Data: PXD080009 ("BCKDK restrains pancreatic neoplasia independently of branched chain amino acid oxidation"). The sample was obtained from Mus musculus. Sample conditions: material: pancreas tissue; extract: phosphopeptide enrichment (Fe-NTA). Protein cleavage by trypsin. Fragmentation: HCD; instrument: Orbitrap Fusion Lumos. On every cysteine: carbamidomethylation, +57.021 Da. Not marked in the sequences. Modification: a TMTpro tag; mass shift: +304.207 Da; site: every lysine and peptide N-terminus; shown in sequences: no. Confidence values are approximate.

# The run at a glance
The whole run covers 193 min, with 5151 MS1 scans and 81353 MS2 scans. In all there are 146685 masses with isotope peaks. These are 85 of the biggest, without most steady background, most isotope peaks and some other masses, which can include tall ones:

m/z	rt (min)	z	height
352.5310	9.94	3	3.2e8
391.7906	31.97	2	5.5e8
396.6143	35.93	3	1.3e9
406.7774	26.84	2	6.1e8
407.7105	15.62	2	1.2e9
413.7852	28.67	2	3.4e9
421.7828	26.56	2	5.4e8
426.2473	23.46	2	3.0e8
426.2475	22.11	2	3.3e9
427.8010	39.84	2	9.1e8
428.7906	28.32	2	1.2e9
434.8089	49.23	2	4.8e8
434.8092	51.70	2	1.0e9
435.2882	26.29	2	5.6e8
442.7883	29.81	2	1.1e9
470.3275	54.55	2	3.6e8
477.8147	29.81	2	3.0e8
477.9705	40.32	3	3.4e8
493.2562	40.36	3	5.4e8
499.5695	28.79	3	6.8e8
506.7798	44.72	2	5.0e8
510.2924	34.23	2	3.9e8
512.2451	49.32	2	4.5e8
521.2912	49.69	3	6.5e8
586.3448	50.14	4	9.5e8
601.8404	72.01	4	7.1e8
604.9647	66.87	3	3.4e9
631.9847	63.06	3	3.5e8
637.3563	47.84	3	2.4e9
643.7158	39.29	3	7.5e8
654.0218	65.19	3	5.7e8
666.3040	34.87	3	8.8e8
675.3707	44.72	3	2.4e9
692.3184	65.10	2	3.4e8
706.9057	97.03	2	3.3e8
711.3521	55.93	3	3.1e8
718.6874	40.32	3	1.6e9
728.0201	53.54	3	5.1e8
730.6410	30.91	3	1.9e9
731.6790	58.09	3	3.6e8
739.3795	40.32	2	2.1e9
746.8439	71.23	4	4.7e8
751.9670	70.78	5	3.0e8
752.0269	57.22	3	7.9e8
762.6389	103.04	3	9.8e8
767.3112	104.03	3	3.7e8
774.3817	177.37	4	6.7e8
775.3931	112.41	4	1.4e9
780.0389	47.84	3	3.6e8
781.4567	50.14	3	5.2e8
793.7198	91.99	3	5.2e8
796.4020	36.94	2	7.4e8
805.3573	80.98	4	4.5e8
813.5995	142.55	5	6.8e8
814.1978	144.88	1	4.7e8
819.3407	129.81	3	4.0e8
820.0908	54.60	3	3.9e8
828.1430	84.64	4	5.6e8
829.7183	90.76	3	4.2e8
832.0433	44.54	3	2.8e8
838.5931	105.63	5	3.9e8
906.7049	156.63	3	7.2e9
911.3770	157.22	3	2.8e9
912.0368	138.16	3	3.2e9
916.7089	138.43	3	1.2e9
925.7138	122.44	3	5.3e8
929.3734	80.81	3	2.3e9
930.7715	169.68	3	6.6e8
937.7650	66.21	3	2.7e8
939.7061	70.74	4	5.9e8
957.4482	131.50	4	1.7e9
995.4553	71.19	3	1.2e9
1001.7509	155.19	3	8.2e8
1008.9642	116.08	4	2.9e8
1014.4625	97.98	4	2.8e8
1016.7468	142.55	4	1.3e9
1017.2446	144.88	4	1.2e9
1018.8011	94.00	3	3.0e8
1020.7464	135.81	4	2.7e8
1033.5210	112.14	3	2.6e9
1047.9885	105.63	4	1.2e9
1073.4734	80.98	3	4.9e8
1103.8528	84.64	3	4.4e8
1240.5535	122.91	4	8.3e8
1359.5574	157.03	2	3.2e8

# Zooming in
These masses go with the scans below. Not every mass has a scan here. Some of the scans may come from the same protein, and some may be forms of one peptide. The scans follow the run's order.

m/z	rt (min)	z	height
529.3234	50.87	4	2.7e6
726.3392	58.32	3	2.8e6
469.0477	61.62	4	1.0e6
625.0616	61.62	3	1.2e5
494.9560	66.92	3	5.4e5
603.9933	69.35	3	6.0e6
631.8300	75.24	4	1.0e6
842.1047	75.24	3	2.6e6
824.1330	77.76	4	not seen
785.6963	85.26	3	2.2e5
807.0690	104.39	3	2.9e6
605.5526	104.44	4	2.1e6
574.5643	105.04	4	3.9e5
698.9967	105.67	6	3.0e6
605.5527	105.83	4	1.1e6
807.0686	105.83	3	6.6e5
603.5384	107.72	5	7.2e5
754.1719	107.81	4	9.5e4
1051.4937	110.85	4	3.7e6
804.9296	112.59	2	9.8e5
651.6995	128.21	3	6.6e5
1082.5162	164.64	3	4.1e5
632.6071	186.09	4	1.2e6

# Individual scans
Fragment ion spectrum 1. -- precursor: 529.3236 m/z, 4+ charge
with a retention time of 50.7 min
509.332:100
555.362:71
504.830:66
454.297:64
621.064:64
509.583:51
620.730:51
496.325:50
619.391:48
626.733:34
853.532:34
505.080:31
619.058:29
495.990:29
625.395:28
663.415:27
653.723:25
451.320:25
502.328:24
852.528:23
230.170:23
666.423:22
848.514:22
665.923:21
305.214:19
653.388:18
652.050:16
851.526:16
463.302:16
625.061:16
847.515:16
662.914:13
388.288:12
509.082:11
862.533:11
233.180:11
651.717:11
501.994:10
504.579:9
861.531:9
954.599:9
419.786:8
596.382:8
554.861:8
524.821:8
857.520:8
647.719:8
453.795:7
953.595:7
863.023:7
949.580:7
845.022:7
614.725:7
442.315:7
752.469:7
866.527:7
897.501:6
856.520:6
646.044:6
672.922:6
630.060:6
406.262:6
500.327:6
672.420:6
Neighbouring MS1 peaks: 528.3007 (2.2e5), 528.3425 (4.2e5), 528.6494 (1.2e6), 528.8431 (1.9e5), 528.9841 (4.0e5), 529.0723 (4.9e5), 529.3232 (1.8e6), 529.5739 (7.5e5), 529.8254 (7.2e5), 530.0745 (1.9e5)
Assignments:
555.362	y4++
504.830	parent-H3PO4++++
454.297	b3-H3PO4++
505.080	parent-H3PO4++++ M+1
451.320	y1
305.214	tag ion
419.786	b2++
524.821	parent-H2O++++
442.315	y2++
406.262	b1
Best hit: TKS(ph)PEKK (prob. 0.75)

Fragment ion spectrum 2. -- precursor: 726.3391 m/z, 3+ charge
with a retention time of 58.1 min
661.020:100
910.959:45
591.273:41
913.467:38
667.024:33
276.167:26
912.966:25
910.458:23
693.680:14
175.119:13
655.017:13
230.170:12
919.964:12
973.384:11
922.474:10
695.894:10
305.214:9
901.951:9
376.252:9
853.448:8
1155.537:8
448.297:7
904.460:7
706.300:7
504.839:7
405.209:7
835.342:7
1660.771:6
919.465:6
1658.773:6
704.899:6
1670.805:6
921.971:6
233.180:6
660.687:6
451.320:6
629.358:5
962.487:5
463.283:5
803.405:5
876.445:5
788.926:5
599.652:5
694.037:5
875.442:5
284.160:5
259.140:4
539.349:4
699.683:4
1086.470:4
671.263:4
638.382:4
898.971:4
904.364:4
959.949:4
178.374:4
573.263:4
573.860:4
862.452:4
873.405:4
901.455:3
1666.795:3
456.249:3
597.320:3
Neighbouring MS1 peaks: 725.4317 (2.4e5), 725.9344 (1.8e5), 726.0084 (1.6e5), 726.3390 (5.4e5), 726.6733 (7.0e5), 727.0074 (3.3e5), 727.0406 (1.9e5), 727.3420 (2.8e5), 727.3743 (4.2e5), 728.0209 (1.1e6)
Assignments:
591.273	y5
276.167	y2
693.680	parent-H3PO4+++
175.119	y1
305.214	tag ion
376.252	b1
448.297	b3++
706.300	y6
504.839	b4++
405.209	y3
835.342	y7
463.283	b2
259.140	y2-NH3
539.349	b5-H3PO4++
904.364	y8-H3PO4
573.263	y5-H2O
Best hit: ASKIS(ph)S(ph)EDGEETR (prob. 0.99)

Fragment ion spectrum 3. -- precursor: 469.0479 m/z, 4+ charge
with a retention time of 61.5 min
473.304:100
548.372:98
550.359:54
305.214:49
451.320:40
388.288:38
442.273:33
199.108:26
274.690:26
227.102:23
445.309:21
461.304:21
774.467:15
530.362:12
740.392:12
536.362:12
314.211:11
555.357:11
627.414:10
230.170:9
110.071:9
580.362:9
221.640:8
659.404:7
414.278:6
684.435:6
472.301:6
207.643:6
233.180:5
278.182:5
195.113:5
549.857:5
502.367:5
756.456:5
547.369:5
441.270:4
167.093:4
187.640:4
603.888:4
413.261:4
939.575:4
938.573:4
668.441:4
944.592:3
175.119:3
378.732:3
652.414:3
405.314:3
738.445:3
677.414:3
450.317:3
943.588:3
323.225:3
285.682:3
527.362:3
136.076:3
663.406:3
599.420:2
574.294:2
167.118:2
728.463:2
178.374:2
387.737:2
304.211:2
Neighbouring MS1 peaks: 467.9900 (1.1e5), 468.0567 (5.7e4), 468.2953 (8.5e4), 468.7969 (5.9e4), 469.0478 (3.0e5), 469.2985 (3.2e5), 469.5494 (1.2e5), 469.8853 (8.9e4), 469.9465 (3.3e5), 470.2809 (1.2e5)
Assignments:
473.304	b2
548.372	y2
550.359	b5++
305.214	tag ion
451.320	y1
199.108	int. PE-CO
274.690	y2++
227.102	int. PE
445.309	a2
774.467	y4
530.362	y2-H2O
627.414	int. PPK
659.404	y3-H2O
195.113	int. PP
756.456	y4-H2O
603.888	y5++
378.732	y4-H2O++
652.414	y6++
677.414	y3
663.406	b7++
167.118	int. PP-CO
387.737	y4++
Best hit: PAPPKPEPK (prob. 0.90)

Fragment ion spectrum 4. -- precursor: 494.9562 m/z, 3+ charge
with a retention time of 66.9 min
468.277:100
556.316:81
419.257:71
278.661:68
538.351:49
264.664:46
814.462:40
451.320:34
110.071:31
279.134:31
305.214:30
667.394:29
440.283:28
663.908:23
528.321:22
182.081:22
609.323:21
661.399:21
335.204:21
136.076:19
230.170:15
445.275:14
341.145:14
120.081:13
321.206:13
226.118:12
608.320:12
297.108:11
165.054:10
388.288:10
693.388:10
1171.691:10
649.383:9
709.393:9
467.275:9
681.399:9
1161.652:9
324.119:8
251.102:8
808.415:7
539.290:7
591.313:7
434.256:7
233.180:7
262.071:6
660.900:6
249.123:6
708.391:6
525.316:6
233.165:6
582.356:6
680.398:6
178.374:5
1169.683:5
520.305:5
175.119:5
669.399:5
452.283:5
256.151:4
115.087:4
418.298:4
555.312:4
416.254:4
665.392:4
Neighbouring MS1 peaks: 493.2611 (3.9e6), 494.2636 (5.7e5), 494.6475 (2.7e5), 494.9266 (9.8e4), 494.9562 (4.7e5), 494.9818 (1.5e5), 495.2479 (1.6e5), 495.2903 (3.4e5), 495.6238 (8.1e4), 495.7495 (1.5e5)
Assignments:
556.316	b2
419.257	b1
278.661	b2++
538.351	y2
814.462	y4
451.320	y1
110.071	immonium H
305.214	tag ion
667.394	y3
528.321	a2
335.204	b3++
120.081	immonium F
649.383	y3-H2O
539.290	b2-NH3
669.399	b3
Best hit: NHLFESK (prob. 0.99)

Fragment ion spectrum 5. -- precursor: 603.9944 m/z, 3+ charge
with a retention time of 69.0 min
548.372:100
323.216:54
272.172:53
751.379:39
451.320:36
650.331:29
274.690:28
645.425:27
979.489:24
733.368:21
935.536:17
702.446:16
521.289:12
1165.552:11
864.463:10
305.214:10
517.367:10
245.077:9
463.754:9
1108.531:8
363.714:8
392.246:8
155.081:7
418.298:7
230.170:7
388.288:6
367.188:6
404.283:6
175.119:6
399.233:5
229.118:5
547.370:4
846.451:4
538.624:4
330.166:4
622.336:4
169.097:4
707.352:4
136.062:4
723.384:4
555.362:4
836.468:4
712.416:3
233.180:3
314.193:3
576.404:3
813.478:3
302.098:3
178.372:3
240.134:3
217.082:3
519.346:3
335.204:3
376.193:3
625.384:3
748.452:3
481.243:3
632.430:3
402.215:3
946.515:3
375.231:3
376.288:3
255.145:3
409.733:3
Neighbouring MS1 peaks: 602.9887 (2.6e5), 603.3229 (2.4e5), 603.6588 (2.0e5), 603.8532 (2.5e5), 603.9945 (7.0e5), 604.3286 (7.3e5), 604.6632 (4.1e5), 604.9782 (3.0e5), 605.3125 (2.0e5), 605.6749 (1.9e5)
Assignments:
548.372	y2
323.216	y3++
751.379	b4
451.320	y1
650.331	b3
274.690	y2++
645.425	y3
979.489	b6
733.368	b4-H2O
702.446	y4
521.289	b2
1165.552	b8
864.463	b5
305.214	tag ion
245.077	int. DE
1108.531	b7
392.246	b1
155.081	int. GP
229.118	int. LD
846.451	b5-H2O
330.166	int. TLD
622.336	a3
723.384	a4
836.468	a5
813.478	y5-H2O
302.098	int. DEG
217.082	int. DE-CO
946.515	y6
Best hit: SEETLDEGPPK (prob. 0.99)

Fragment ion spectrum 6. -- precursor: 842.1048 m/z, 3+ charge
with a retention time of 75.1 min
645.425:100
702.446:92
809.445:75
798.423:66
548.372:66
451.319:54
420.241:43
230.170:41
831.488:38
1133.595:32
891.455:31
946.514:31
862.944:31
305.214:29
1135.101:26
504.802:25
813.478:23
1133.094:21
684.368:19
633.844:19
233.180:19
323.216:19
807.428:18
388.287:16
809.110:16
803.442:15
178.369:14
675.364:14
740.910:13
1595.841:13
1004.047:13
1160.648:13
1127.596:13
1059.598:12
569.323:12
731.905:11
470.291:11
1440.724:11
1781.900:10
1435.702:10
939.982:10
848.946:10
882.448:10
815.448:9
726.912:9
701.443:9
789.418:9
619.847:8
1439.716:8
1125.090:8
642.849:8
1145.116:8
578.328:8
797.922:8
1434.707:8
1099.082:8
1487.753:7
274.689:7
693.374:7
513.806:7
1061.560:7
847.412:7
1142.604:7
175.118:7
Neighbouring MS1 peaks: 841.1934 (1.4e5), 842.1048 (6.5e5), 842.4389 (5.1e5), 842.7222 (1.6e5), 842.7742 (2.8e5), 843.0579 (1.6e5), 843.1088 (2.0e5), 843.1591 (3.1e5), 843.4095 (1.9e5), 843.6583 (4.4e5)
Compared with scan 5, the neutral mass is about 714.33 Da heavier. Shared peaks include scan 5's y1, y2, y2++, y3, y3++, y4 and y6.
Assignments:
645.425	y3
702.446	y4
809.445	parent-H3PO4+++
798.423	b9-H3PO4++
548.372	y2
451.319	y1
420.241	b1
831.488	y5
891.455	b11-H3PO4++
946.514	y6
862.944	b10-H3PO4++
305.214	tag ion
504.802	b4-H3PO4++
813.478	y5-H2O
684.368	b7-H3PO4++
633.844	b6-H3PO4++
323.216	y3++
740.910	b8-H3PO4++
1595.841	b9-H3PO4
1004.047	y13-H3PO4++
1160.648	y8
1059.598	y7
569.323	b5-H3PO4++
470.291	b3++
1781.900	b11-H3PO4
939.982	b12-H3PO4++
1487.753	y11-H3PO4
274.689	y2++
847.412	b9++
Best hit: DSKS(ph)EETLDEGPPK (prob. 0.95)

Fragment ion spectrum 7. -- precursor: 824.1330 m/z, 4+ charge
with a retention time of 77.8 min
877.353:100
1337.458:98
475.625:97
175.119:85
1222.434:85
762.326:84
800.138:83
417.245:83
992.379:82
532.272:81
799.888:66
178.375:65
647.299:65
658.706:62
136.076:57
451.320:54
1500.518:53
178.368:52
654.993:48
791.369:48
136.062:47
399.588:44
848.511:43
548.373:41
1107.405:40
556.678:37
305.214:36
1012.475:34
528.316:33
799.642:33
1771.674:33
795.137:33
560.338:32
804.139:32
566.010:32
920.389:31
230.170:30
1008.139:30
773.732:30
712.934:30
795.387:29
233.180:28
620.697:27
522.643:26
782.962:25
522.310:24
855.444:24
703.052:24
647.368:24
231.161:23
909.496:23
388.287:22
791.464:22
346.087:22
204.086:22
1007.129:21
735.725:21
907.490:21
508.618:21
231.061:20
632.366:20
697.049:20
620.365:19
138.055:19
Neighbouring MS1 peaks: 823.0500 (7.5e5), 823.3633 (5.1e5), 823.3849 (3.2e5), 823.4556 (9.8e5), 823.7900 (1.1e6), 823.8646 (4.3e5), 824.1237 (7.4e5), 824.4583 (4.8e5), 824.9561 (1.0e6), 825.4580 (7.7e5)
Assignments:
877.353	y7
1337.458	y11
175.119	y1
1222.434	y10
762.326	y6
800.138	parent-H3PO4++++ M+2
417.245	y3
992.379	y8
532.272	y4
799.888	parent-H3PO4++++ M+1
647.299	y5
136.076	immonium Y
1500.518	y12
848.511	b10-H3PO4++
1107.405	y9
305.214	tag ion
799.642	parent-H3PO4++++
1771.674	y15
712.934	b7-H3PO4++
231.161	b1++
346.087	int. DDD
Best hit: RPHKS(ph)LDGTLYDDDDDDDDIER (prob. 0.98)

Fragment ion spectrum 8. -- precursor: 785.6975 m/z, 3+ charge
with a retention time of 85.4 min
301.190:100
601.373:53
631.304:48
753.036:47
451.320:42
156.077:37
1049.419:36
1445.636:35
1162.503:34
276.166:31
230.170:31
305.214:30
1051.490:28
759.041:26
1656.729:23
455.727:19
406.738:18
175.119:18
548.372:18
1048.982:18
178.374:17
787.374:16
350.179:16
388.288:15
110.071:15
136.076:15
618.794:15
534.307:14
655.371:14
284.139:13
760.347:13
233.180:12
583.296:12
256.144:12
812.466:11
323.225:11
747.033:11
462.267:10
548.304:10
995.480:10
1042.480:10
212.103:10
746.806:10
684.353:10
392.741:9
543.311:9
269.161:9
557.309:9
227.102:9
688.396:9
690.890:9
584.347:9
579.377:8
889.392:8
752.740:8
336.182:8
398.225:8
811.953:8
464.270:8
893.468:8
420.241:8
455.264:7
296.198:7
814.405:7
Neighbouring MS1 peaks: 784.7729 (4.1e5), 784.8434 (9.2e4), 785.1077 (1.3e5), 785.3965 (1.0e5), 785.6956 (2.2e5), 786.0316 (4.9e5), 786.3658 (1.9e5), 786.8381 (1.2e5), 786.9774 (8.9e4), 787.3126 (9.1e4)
Assignments:
301.190	b3-H3PO4++
601.373	b3-H3PO4
631.304	y5
753.036	parent-H3PO4+++
1049.419	y8
1445.636	y11
1162.503	y9
276.166	y2
305.214	tag ion
1656.729	y13
455.727	b5++
406.738	b5-H3PO4++
175.119	y1
350.179	b3++
284.139	int. PW
760.347	y6
256.144	int. PW-CO
812.466	b5-H3PO4
548.304	b7-H3PO4++
212.103	int. PN
227.102	int. EP
889.392	y7
455.264	b6-H3PO4++
Best hit: RGT(ph)PNPWLCEEPEETR (prob. 0.99)

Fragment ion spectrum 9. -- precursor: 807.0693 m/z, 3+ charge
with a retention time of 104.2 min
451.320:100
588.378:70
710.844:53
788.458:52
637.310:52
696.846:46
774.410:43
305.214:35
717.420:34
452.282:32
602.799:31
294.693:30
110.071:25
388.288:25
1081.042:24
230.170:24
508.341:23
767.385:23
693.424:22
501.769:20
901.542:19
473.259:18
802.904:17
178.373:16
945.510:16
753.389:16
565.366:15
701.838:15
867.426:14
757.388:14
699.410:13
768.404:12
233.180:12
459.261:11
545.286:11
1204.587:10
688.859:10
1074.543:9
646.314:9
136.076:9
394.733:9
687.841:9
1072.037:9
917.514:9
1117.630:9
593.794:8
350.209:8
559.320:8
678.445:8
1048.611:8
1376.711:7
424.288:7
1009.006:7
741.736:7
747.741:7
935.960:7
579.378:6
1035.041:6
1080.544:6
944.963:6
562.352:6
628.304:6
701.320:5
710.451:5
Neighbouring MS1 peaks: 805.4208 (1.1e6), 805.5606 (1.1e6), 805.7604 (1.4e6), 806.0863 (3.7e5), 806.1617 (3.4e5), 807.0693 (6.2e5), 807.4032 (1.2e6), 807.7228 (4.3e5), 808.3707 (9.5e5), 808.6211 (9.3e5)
Assignments:
451.320	y1
588.378	y2
710.844	b10-H3PO4++
788.458	y4
637.310	b9-H3PO4++
774.410	parent-H3PO4+++
305.214	tag ion
717.420	y3
452.282	b1
602.799	b8++
294.693	y2++
110.071	immonium H
767.385	b11-H3PO4++
693.424	b3
501.769	b6++
901.542	y5
473.259	b5++
802.904	b12-H3PO4++
945.510	b5
565.366	b2
867.426	b13-H3PO4++
757.388	y11-H3PO4++
699.410	y3-H2O
545.286	b7++
1204.587	b8
688.859	y10-H3PO4++
394.733	y4++
917.514	a5
1117.630	y7-H3PO4
593.794	b8-H2O++
350.209	y3-H2O++
559.320	y7-H3PO4++
1048.611	y6
1376.711	y10-H3PO4
424.288	a1
935.960	b14-H3PO4++
Best hit: FLQDHGSDS(ph)FLAEHK (prob. 0.99)

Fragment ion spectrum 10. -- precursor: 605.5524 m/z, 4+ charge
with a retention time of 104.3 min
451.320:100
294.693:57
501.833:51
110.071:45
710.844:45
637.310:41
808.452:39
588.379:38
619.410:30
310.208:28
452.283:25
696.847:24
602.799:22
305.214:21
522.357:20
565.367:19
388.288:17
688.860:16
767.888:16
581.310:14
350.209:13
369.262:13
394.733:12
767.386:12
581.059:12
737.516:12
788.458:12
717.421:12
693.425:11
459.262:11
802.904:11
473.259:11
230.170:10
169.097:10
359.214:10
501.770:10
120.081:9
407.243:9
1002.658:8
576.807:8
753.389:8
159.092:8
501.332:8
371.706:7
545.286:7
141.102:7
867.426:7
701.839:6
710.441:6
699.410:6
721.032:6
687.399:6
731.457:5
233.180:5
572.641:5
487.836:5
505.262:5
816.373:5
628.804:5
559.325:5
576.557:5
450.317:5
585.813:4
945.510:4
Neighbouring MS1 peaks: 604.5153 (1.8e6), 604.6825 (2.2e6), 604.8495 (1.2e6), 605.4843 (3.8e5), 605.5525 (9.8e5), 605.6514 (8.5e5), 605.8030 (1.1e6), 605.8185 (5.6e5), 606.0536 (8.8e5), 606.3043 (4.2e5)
The same neutral mass as scan 9, in a different charge state and at about the same time. Shared peaks include that scan's b7++, b8++, y1, y2, y2++, y3, y4 and y4++.
Assignments:
451.320	y1
294.693	y2++
110.071	immonium H
710.844	b10-H3PO4++
637.310	b9-H3PO4++
808.452	b4
588.379	y2
452.283	b1
602.799	b8++
305.214	tag ion
565.367	b2
688.860	y10-H3PO4++
767.888	b11-H3PO4++ M+1
581.310	parent-H3PO4++++ M+1
350.209	y6+++
394.733	y4++
767.386	b11-H3PO4++
581.059	parent-H3PO4++++
788.458	y4
717.421	y3
693.425	b3
802.904	b12-H3PO4++
473.259	b5++
359.214	y3++
501.770	b6++
120.081	immonium F
545.286	b7++
867.426	b13-H3PO4++
699.410	y3-H2O
816.373	b11++
559.325	y7-H3PO4++
945.510	b5
Best hit: FLQDHGSDS(ph)FLAEHK (prob. 0.99)

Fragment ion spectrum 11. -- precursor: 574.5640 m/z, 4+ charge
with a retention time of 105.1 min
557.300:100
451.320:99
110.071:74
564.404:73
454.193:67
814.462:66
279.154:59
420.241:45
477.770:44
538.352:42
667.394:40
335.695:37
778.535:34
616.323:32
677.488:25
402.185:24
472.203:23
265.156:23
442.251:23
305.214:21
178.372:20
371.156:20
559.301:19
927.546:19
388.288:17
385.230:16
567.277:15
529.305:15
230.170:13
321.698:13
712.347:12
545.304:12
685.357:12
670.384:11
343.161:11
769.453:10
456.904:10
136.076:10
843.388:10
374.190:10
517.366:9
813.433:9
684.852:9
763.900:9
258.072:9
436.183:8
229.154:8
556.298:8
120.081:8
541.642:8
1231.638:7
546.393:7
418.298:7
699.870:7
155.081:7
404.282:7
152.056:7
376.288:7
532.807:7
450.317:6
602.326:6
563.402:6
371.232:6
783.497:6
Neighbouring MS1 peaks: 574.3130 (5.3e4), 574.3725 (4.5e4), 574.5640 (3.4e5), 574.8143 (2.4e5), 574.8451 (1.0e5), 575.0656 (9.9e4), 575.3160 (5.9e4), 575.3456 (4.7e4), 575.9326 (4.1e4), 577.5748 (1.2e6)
Against scan 4, the neutral mass is about 812.38 Da heavier. Shared peaks include scan 4's y1, y2, y3 and y4. Moved by the same mass, divided by the ion's charge: scan 4's b1 to 1231.638 (b8 here), b2++ to 684.852 (b9++ here).
Assignments:
557.300	b2
451.320	y1
110.071	immonium H
814.462	y4
279.154	b2++
420.241	b1
477.770	b6++
538.352	y2
667.394	y3
335.695	b3++
616.323	b8++
442.251	b5++
305.214	tag ion
559.301	b7++
927.546	y5
385.230	b4++
529.305	a2
685.357	b9++ M+1
670.384	b3
769.453	b4
456.904	b9+++
136.076	immonium Y
813.433	y11++
684.852	b9++
763.900	y10++
120.081	immonium F
1231.638	b8
532.807	y6++
Best hit: DHLVNAYNHLFESK (prob. 0.99)

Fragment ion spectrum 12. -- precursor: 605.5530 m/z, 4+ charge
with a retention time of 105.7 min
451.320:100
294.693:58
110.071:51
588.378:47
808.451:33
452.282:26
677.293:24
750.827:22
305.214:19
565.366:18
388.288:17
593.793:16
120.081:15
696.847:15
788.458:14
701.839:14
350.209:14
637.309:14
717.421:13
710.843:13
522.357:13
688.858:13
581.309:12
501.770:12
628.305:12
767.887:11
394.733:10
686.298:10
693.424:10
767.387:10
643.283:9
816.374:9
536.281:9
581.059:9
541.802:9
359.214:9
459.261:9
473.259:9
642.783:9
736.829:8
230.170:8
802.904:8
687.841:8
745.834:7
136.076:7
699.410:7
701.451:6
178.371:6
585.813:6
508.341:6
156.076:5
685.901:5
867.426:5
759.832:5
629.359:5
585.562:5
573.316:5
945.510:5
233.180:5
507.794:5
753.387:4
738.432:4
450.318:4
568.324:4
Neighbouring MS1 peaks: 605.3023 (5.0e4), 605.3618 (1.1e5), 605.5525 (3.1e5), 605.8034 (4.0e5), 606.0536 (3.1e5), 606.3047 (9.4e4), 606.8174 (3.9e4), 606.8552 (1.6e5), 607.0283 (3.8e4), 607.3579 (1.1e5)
Same precursor as scan 10. A modification may sit on another residue here, which would move the fragments between the two sites. Shared peaks include scan 10's y1, y2, y2++, y3, y3++, y4, y4++ and y6+++.
Assignments:
451.320	y1
294.693	y2++
110.071	immonium H
588.378	y2
808.451	b4
452.282	b1
677.293	b9-H2O++
750.827	b10-H2O++
305.214	tag ion
565.366	b2
593.793	b8-H3PO4++
120.081	immonium F
788.458	y4
350.209	y6+++
637.309	b9-H3PO4++
717.421	y3
710.843	b10-H3PO4++
688.858	y10-H3PO4++
581.309	parent-H3PO4++++ M+1
501.770	b6++
767.887	b11-H3PO4++ M+1
394.733	y4++
686.298	b9++
693.424	b3
767.387	b11-H3PO4++
643.283	b8++ M+1
816.374	b11++
536.281	b7-H3PO4++
581.059	parent-H3PO4++++
359.214	y3++
473.259	b5++
642.783	b8++
802.904	b12-H3PO4++
699.410	y3-H2O
867.426	b13-H3PO4++
759.832	b10++
945.510	b5
568.324	y7++
Best hit: FLQDHGS(ph)DSFLAEHK (prob. 0.99)

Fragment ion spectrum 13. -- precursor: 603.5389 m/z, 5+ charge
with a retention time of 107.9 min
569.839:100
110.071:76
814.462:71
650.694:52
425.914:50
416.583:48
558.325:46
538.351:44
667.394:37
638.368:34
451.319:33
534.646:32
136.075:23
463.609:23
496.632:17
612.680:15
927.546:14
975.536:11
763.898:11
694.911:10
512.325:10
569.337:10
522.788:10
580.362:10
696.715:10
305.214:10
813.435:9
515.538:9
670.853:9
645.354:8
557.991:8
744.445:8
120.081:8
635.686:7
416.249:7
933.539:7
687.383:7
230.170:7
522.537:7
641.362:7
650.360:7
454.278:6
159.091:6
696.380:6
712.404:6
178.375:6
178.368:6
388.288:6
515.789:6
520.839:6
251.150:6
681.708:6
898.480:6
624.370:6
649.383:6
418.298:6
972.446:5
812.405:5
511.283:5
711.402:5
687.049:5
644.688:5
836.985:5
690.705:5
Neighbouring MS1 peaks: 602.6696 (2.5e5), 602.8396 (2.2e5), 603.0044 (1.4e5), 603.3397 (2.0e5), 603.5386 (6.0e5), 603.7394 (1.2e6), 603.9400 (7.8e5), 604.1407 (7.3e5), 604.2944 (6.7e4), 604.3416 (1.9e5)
Against scan 11, this peptide measures about 718.43 Da heavier. The peaks in common include that scan's y1, y2, y3, y4, y5, y10++ and y11++. Moved by the same mass, divided by the ion's charge: scan 11's b2++ to 638.368 (b6++ here), b3++ to 694.911 (b7++ here), b4++ to 744.445 (b8++ here), b6++ to 836.985 (b10++ here), b8++ to 975.536 (b12++ here).
Assignments:
569.839	b5++
110.071	immonium H
814.462	y4
650.694	b12+++
425.914	b6+++
558.325	b10+++
538.351	y2
667.394	y3
638.368	b6++
451.319	y1
534.646	b9+++
136.075	immonium Y
463.609	b7+++
496.632	b8+++
612.680	b11+++
927.546	y5
975.536	b12++
763.898	y10++
694.911	b7++
512.325	b4++
696.715	b13+++ M+1
305.214	tag ion
813.435	y11++
744.445	b8++
120.081	immonium F
696.380	b13+++
251.150	int. HL
649.383	y3-H2O
836.985	b10++
Best hit: TANKDHLVNAYNHLFESK (prob. 0.99)

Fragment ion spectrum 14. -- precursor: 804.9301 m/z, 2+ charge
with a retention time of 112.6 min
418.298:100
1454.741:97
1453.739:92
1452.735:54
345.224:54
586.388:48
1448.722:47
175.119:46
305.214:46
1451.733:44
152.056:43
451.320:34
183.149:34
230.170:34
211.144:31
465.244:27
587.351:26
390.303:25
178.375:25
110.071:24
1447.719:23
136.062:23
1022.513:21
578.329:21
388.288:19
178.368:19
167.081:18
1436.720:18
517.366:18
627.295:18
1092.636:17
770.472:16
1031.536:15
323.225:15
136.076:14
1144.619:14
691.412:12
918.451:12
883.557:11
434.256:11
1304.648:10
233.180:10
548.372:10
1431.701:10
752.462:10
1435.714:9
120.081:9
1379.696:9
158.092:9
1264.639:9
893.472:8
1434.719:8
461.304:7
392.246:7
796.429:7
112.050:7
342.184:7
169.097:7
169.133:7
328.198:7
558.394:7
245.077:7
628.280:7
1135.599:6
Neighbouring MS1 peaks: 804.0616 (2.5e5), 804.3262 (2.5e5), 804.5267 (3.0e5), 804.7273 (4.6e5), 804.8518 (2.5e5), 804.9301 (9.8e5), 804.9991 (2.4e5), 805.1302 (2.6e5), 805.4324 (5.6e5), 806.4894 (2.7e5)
Assignments:
345.224	y3
175.119	y1
305.214	tag ion
465.244	b1
587.351	y5
1022.513	b6
578.329	b2
1031.536	y9
1144.619	y10
691.412	b3
918.451	y8
158.092	y1-NH3
1264.639	b8
893.472	b5
328.198	y3-NH3
1135.599	b7
Best hit: CILDSELEGIR (prob. 0.99)

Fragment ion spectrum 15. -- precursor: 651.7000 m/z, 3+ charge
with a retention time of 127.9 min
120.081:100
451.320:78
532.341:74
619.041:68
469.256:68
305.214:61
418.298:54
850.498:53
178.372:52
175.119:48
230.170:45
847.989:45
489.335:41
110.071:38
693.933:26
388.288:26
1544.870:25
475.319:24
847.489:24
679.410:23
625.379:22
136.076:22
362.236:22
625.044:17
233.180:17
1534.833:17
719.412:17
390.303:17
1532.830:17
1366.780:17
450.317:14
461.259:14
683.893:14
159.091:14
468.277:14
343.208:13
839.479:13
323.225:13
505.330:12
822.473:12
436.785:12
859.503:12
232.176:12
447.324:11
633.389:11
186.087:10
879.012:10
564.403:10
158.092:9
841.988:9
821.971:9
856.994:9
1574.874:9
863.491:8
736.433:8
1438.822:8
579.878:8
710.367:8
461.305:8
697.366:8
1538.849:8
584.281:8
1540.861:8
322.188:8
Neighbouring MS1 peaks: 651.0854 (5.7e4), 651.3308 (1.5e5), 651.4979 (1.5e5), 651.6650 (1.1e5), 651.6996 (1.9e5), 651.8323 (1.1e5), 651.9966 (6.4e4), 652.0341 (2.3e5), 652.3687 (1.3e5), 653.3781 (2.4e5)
Assignments:
120.081	immonium F
619.041	parent-H3PO4+++
469.256	y3
305.214	tag ion
418.298	b1
175.119	y1
489.335	b2
693.933	b8-H3PO4++
719.412	y10-H3PO4++
390.303	a1
1366.780	y9-H3PO4
683.893	y9-H3PO4++
158.092	y1-NH3
579.878	b6-H3PO4++
697.366	y5
584.281	y4
322.188	y2
Best hit: LAPAKS(ph)LDFFR (prob. 0.99)

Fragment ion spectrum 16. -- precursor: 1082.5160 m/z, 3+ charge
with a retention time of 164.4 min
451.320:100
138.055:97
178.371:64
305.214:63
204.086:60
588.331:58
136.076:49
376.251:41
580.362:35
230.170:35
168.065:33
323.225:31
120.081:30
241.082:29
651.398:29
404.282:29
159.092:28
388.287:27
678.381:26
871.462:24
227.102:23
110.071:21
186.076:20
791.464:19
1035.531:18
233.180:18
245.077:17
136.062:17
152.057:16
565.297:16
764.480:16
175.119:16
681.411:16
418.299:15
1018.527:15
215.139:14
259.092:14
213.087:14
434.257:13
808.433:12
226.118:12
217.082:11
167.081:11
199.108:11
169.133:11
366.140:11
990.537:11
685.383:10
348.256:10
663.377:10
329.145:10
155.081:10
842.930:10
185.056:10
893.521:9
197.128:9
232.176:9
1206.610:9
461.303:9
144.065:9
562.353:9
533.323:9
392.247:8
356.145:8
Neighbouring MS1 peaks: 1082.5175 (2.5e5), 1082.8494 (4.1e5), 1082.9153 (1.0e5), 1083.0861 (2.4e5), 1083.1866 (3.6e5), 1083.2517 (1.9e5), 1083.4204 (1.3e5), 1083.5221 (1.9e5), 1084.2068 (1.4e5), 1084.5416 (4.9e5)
Assignments:
451.320	y1
305.214	tag ion
588.331	b3
136.076	immonium Y
376.251	b1
580.362	y2
120.081	immonium F
651.398	y3
159.092	immonium W
871.462	b5
764.480	y4
1018.527	b6
990.537	a6
685.383	b4
348.256	a1
329.145	int. AQE
893.521	y5
1206.610	b8
562.353	y2-H2O
Best hit: APDPWFSTYDS(ph)TCQIAQEIAEK (prob. 0.40) / APDPWFSTY(ph)DSTCQIAQEIAEK (prob. 0.30) / APDPWFSTYDST(ph)CQIAQEIAEK (prob. 0.15) / APDPWFS(ph)TYDSTCQIAQEIAEK (prob. 0.05)
Positional isomers that this scan does not fully resolve.

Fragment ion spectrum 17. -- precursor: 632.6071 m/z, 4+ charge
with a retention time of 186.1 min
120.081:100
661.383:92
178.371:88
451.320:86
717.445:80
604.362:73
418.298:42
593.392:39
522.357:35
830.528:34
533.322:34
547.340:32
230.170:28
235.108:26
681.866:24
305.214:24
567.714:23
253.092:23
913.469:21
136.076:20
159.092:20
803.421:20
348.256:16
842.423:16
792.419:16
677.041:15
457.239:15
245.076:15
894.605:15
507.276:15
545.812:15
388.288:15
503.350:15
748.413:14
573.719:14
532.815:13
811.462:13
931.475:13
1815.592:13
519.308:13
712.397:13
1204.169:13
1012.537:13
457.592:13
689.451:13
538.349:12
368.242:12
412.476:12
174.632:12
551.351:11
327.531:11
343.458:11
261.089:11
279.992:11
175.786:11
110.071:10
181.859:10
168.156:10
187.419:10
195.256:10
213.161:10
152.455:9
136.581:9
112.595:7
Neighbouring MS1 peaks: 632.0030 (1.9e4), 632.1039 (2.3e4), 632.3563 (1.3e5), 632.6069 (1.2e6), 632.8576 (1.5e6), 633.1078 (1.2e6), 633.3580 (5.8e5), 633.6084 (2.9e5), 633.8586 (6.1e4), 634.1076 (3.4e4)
Assignments:
451.320	y1
717.445	b4
604.362	b3
593.392	y3
522.357	y2
830.528	b5
305.214	tag ion
348.256	a1
811.462	y5
689.451	a4
Best hit: ALDLLMESNAIIQSMAAK (prob. 0.90)

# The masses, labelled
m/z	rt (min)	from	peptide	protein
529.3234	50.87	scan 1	TKS(ph)PEKK (uncertain)	Magi3, if the peptide is right
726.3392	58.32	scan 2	ASKIS(ph)S(ph)EDGEETR	Dennd1b
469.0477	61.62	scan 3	PAPPKPEPK	-
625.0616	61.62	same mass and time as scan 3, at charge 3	PAPPKPEPK	-
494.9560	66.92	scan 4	NHLFESK	Fkbp3
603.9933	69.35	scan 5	SEETLDEGPPK	Fkbp3
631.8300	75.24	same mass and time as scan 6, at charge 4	DSKS(ph)EETLDEGPPK	Fkbp3
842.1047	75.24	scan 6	DSKS(ph)EETLDEGPPK	Fkbp3
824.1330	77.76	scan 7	RPHKS(ph)LDGTLYDDDDDDDDIER	Dennd1b
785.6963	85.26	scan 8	RGT(ph)PNPWLCEEPEETR	Stx8
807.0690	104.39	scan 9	FLQDHGSDS(ph)FLAEHK	Fkbp3
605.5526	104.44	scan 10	FLQDHGSDS(ph)FLAEHK	Fkbp3
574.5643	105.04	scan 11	DHLVNAYNHLFESK	Fkbp3
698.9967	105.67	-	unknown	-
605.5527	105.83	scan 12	FLQDHGS(ph)DSFLAEHK	Fkbp3
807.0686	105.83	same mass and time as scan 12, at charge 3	FLQDHGS(ph)DSFLAEHK	Fkbp3
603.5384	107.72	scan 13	TANKDHLVNAYNHLFESK	Fkbp3
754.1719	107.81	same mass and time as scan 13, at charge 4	TANKDHLVNAYNHLFESK	Fkbp3
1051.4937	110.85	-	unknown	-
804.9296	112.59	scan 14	CILDSELEGIR	Gcat
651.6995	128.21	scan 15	LAPAKS(ph)LDFFR	Dennd1b
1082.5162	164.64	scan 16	APDPWFSTYDS(ph)TCQIAQEIAEK (site uncertain)	Stx8
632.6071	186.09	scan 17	ALDLLMESNAIIQSMAAK	Gcat

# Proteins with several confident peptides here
- Scans 2, 7 and 15: 3 peptides of DENN domain-containing protein 1B (Dennd1b, Q3U1T9). These scans cover residues 490-524 and 566-576 of its 766 residues.
- Scans 4, 5, 6, 9, 10, 11, 12 and 13: 6 peptides of Peptidyl-prolyl cis-trans isomerase FKBP3 (Fkbp3, Q62446). These scans cover residues 28-42, 53-70 and 97-110 of its 224 residues.
- Scans 8 and 16: 2 peptides of Syntaxin-8 (Stx8, O88983). These scans cover residues 2-23 and 118-133 of its 236 residues.
- Scans 14 and 17: 2 peptides of 2-amino-3-ketobutyrate coenzyme A ligase, mitochondrial (Gcat, O88986). These scans cover residues 26-36 and 306-323 of its 416 residues.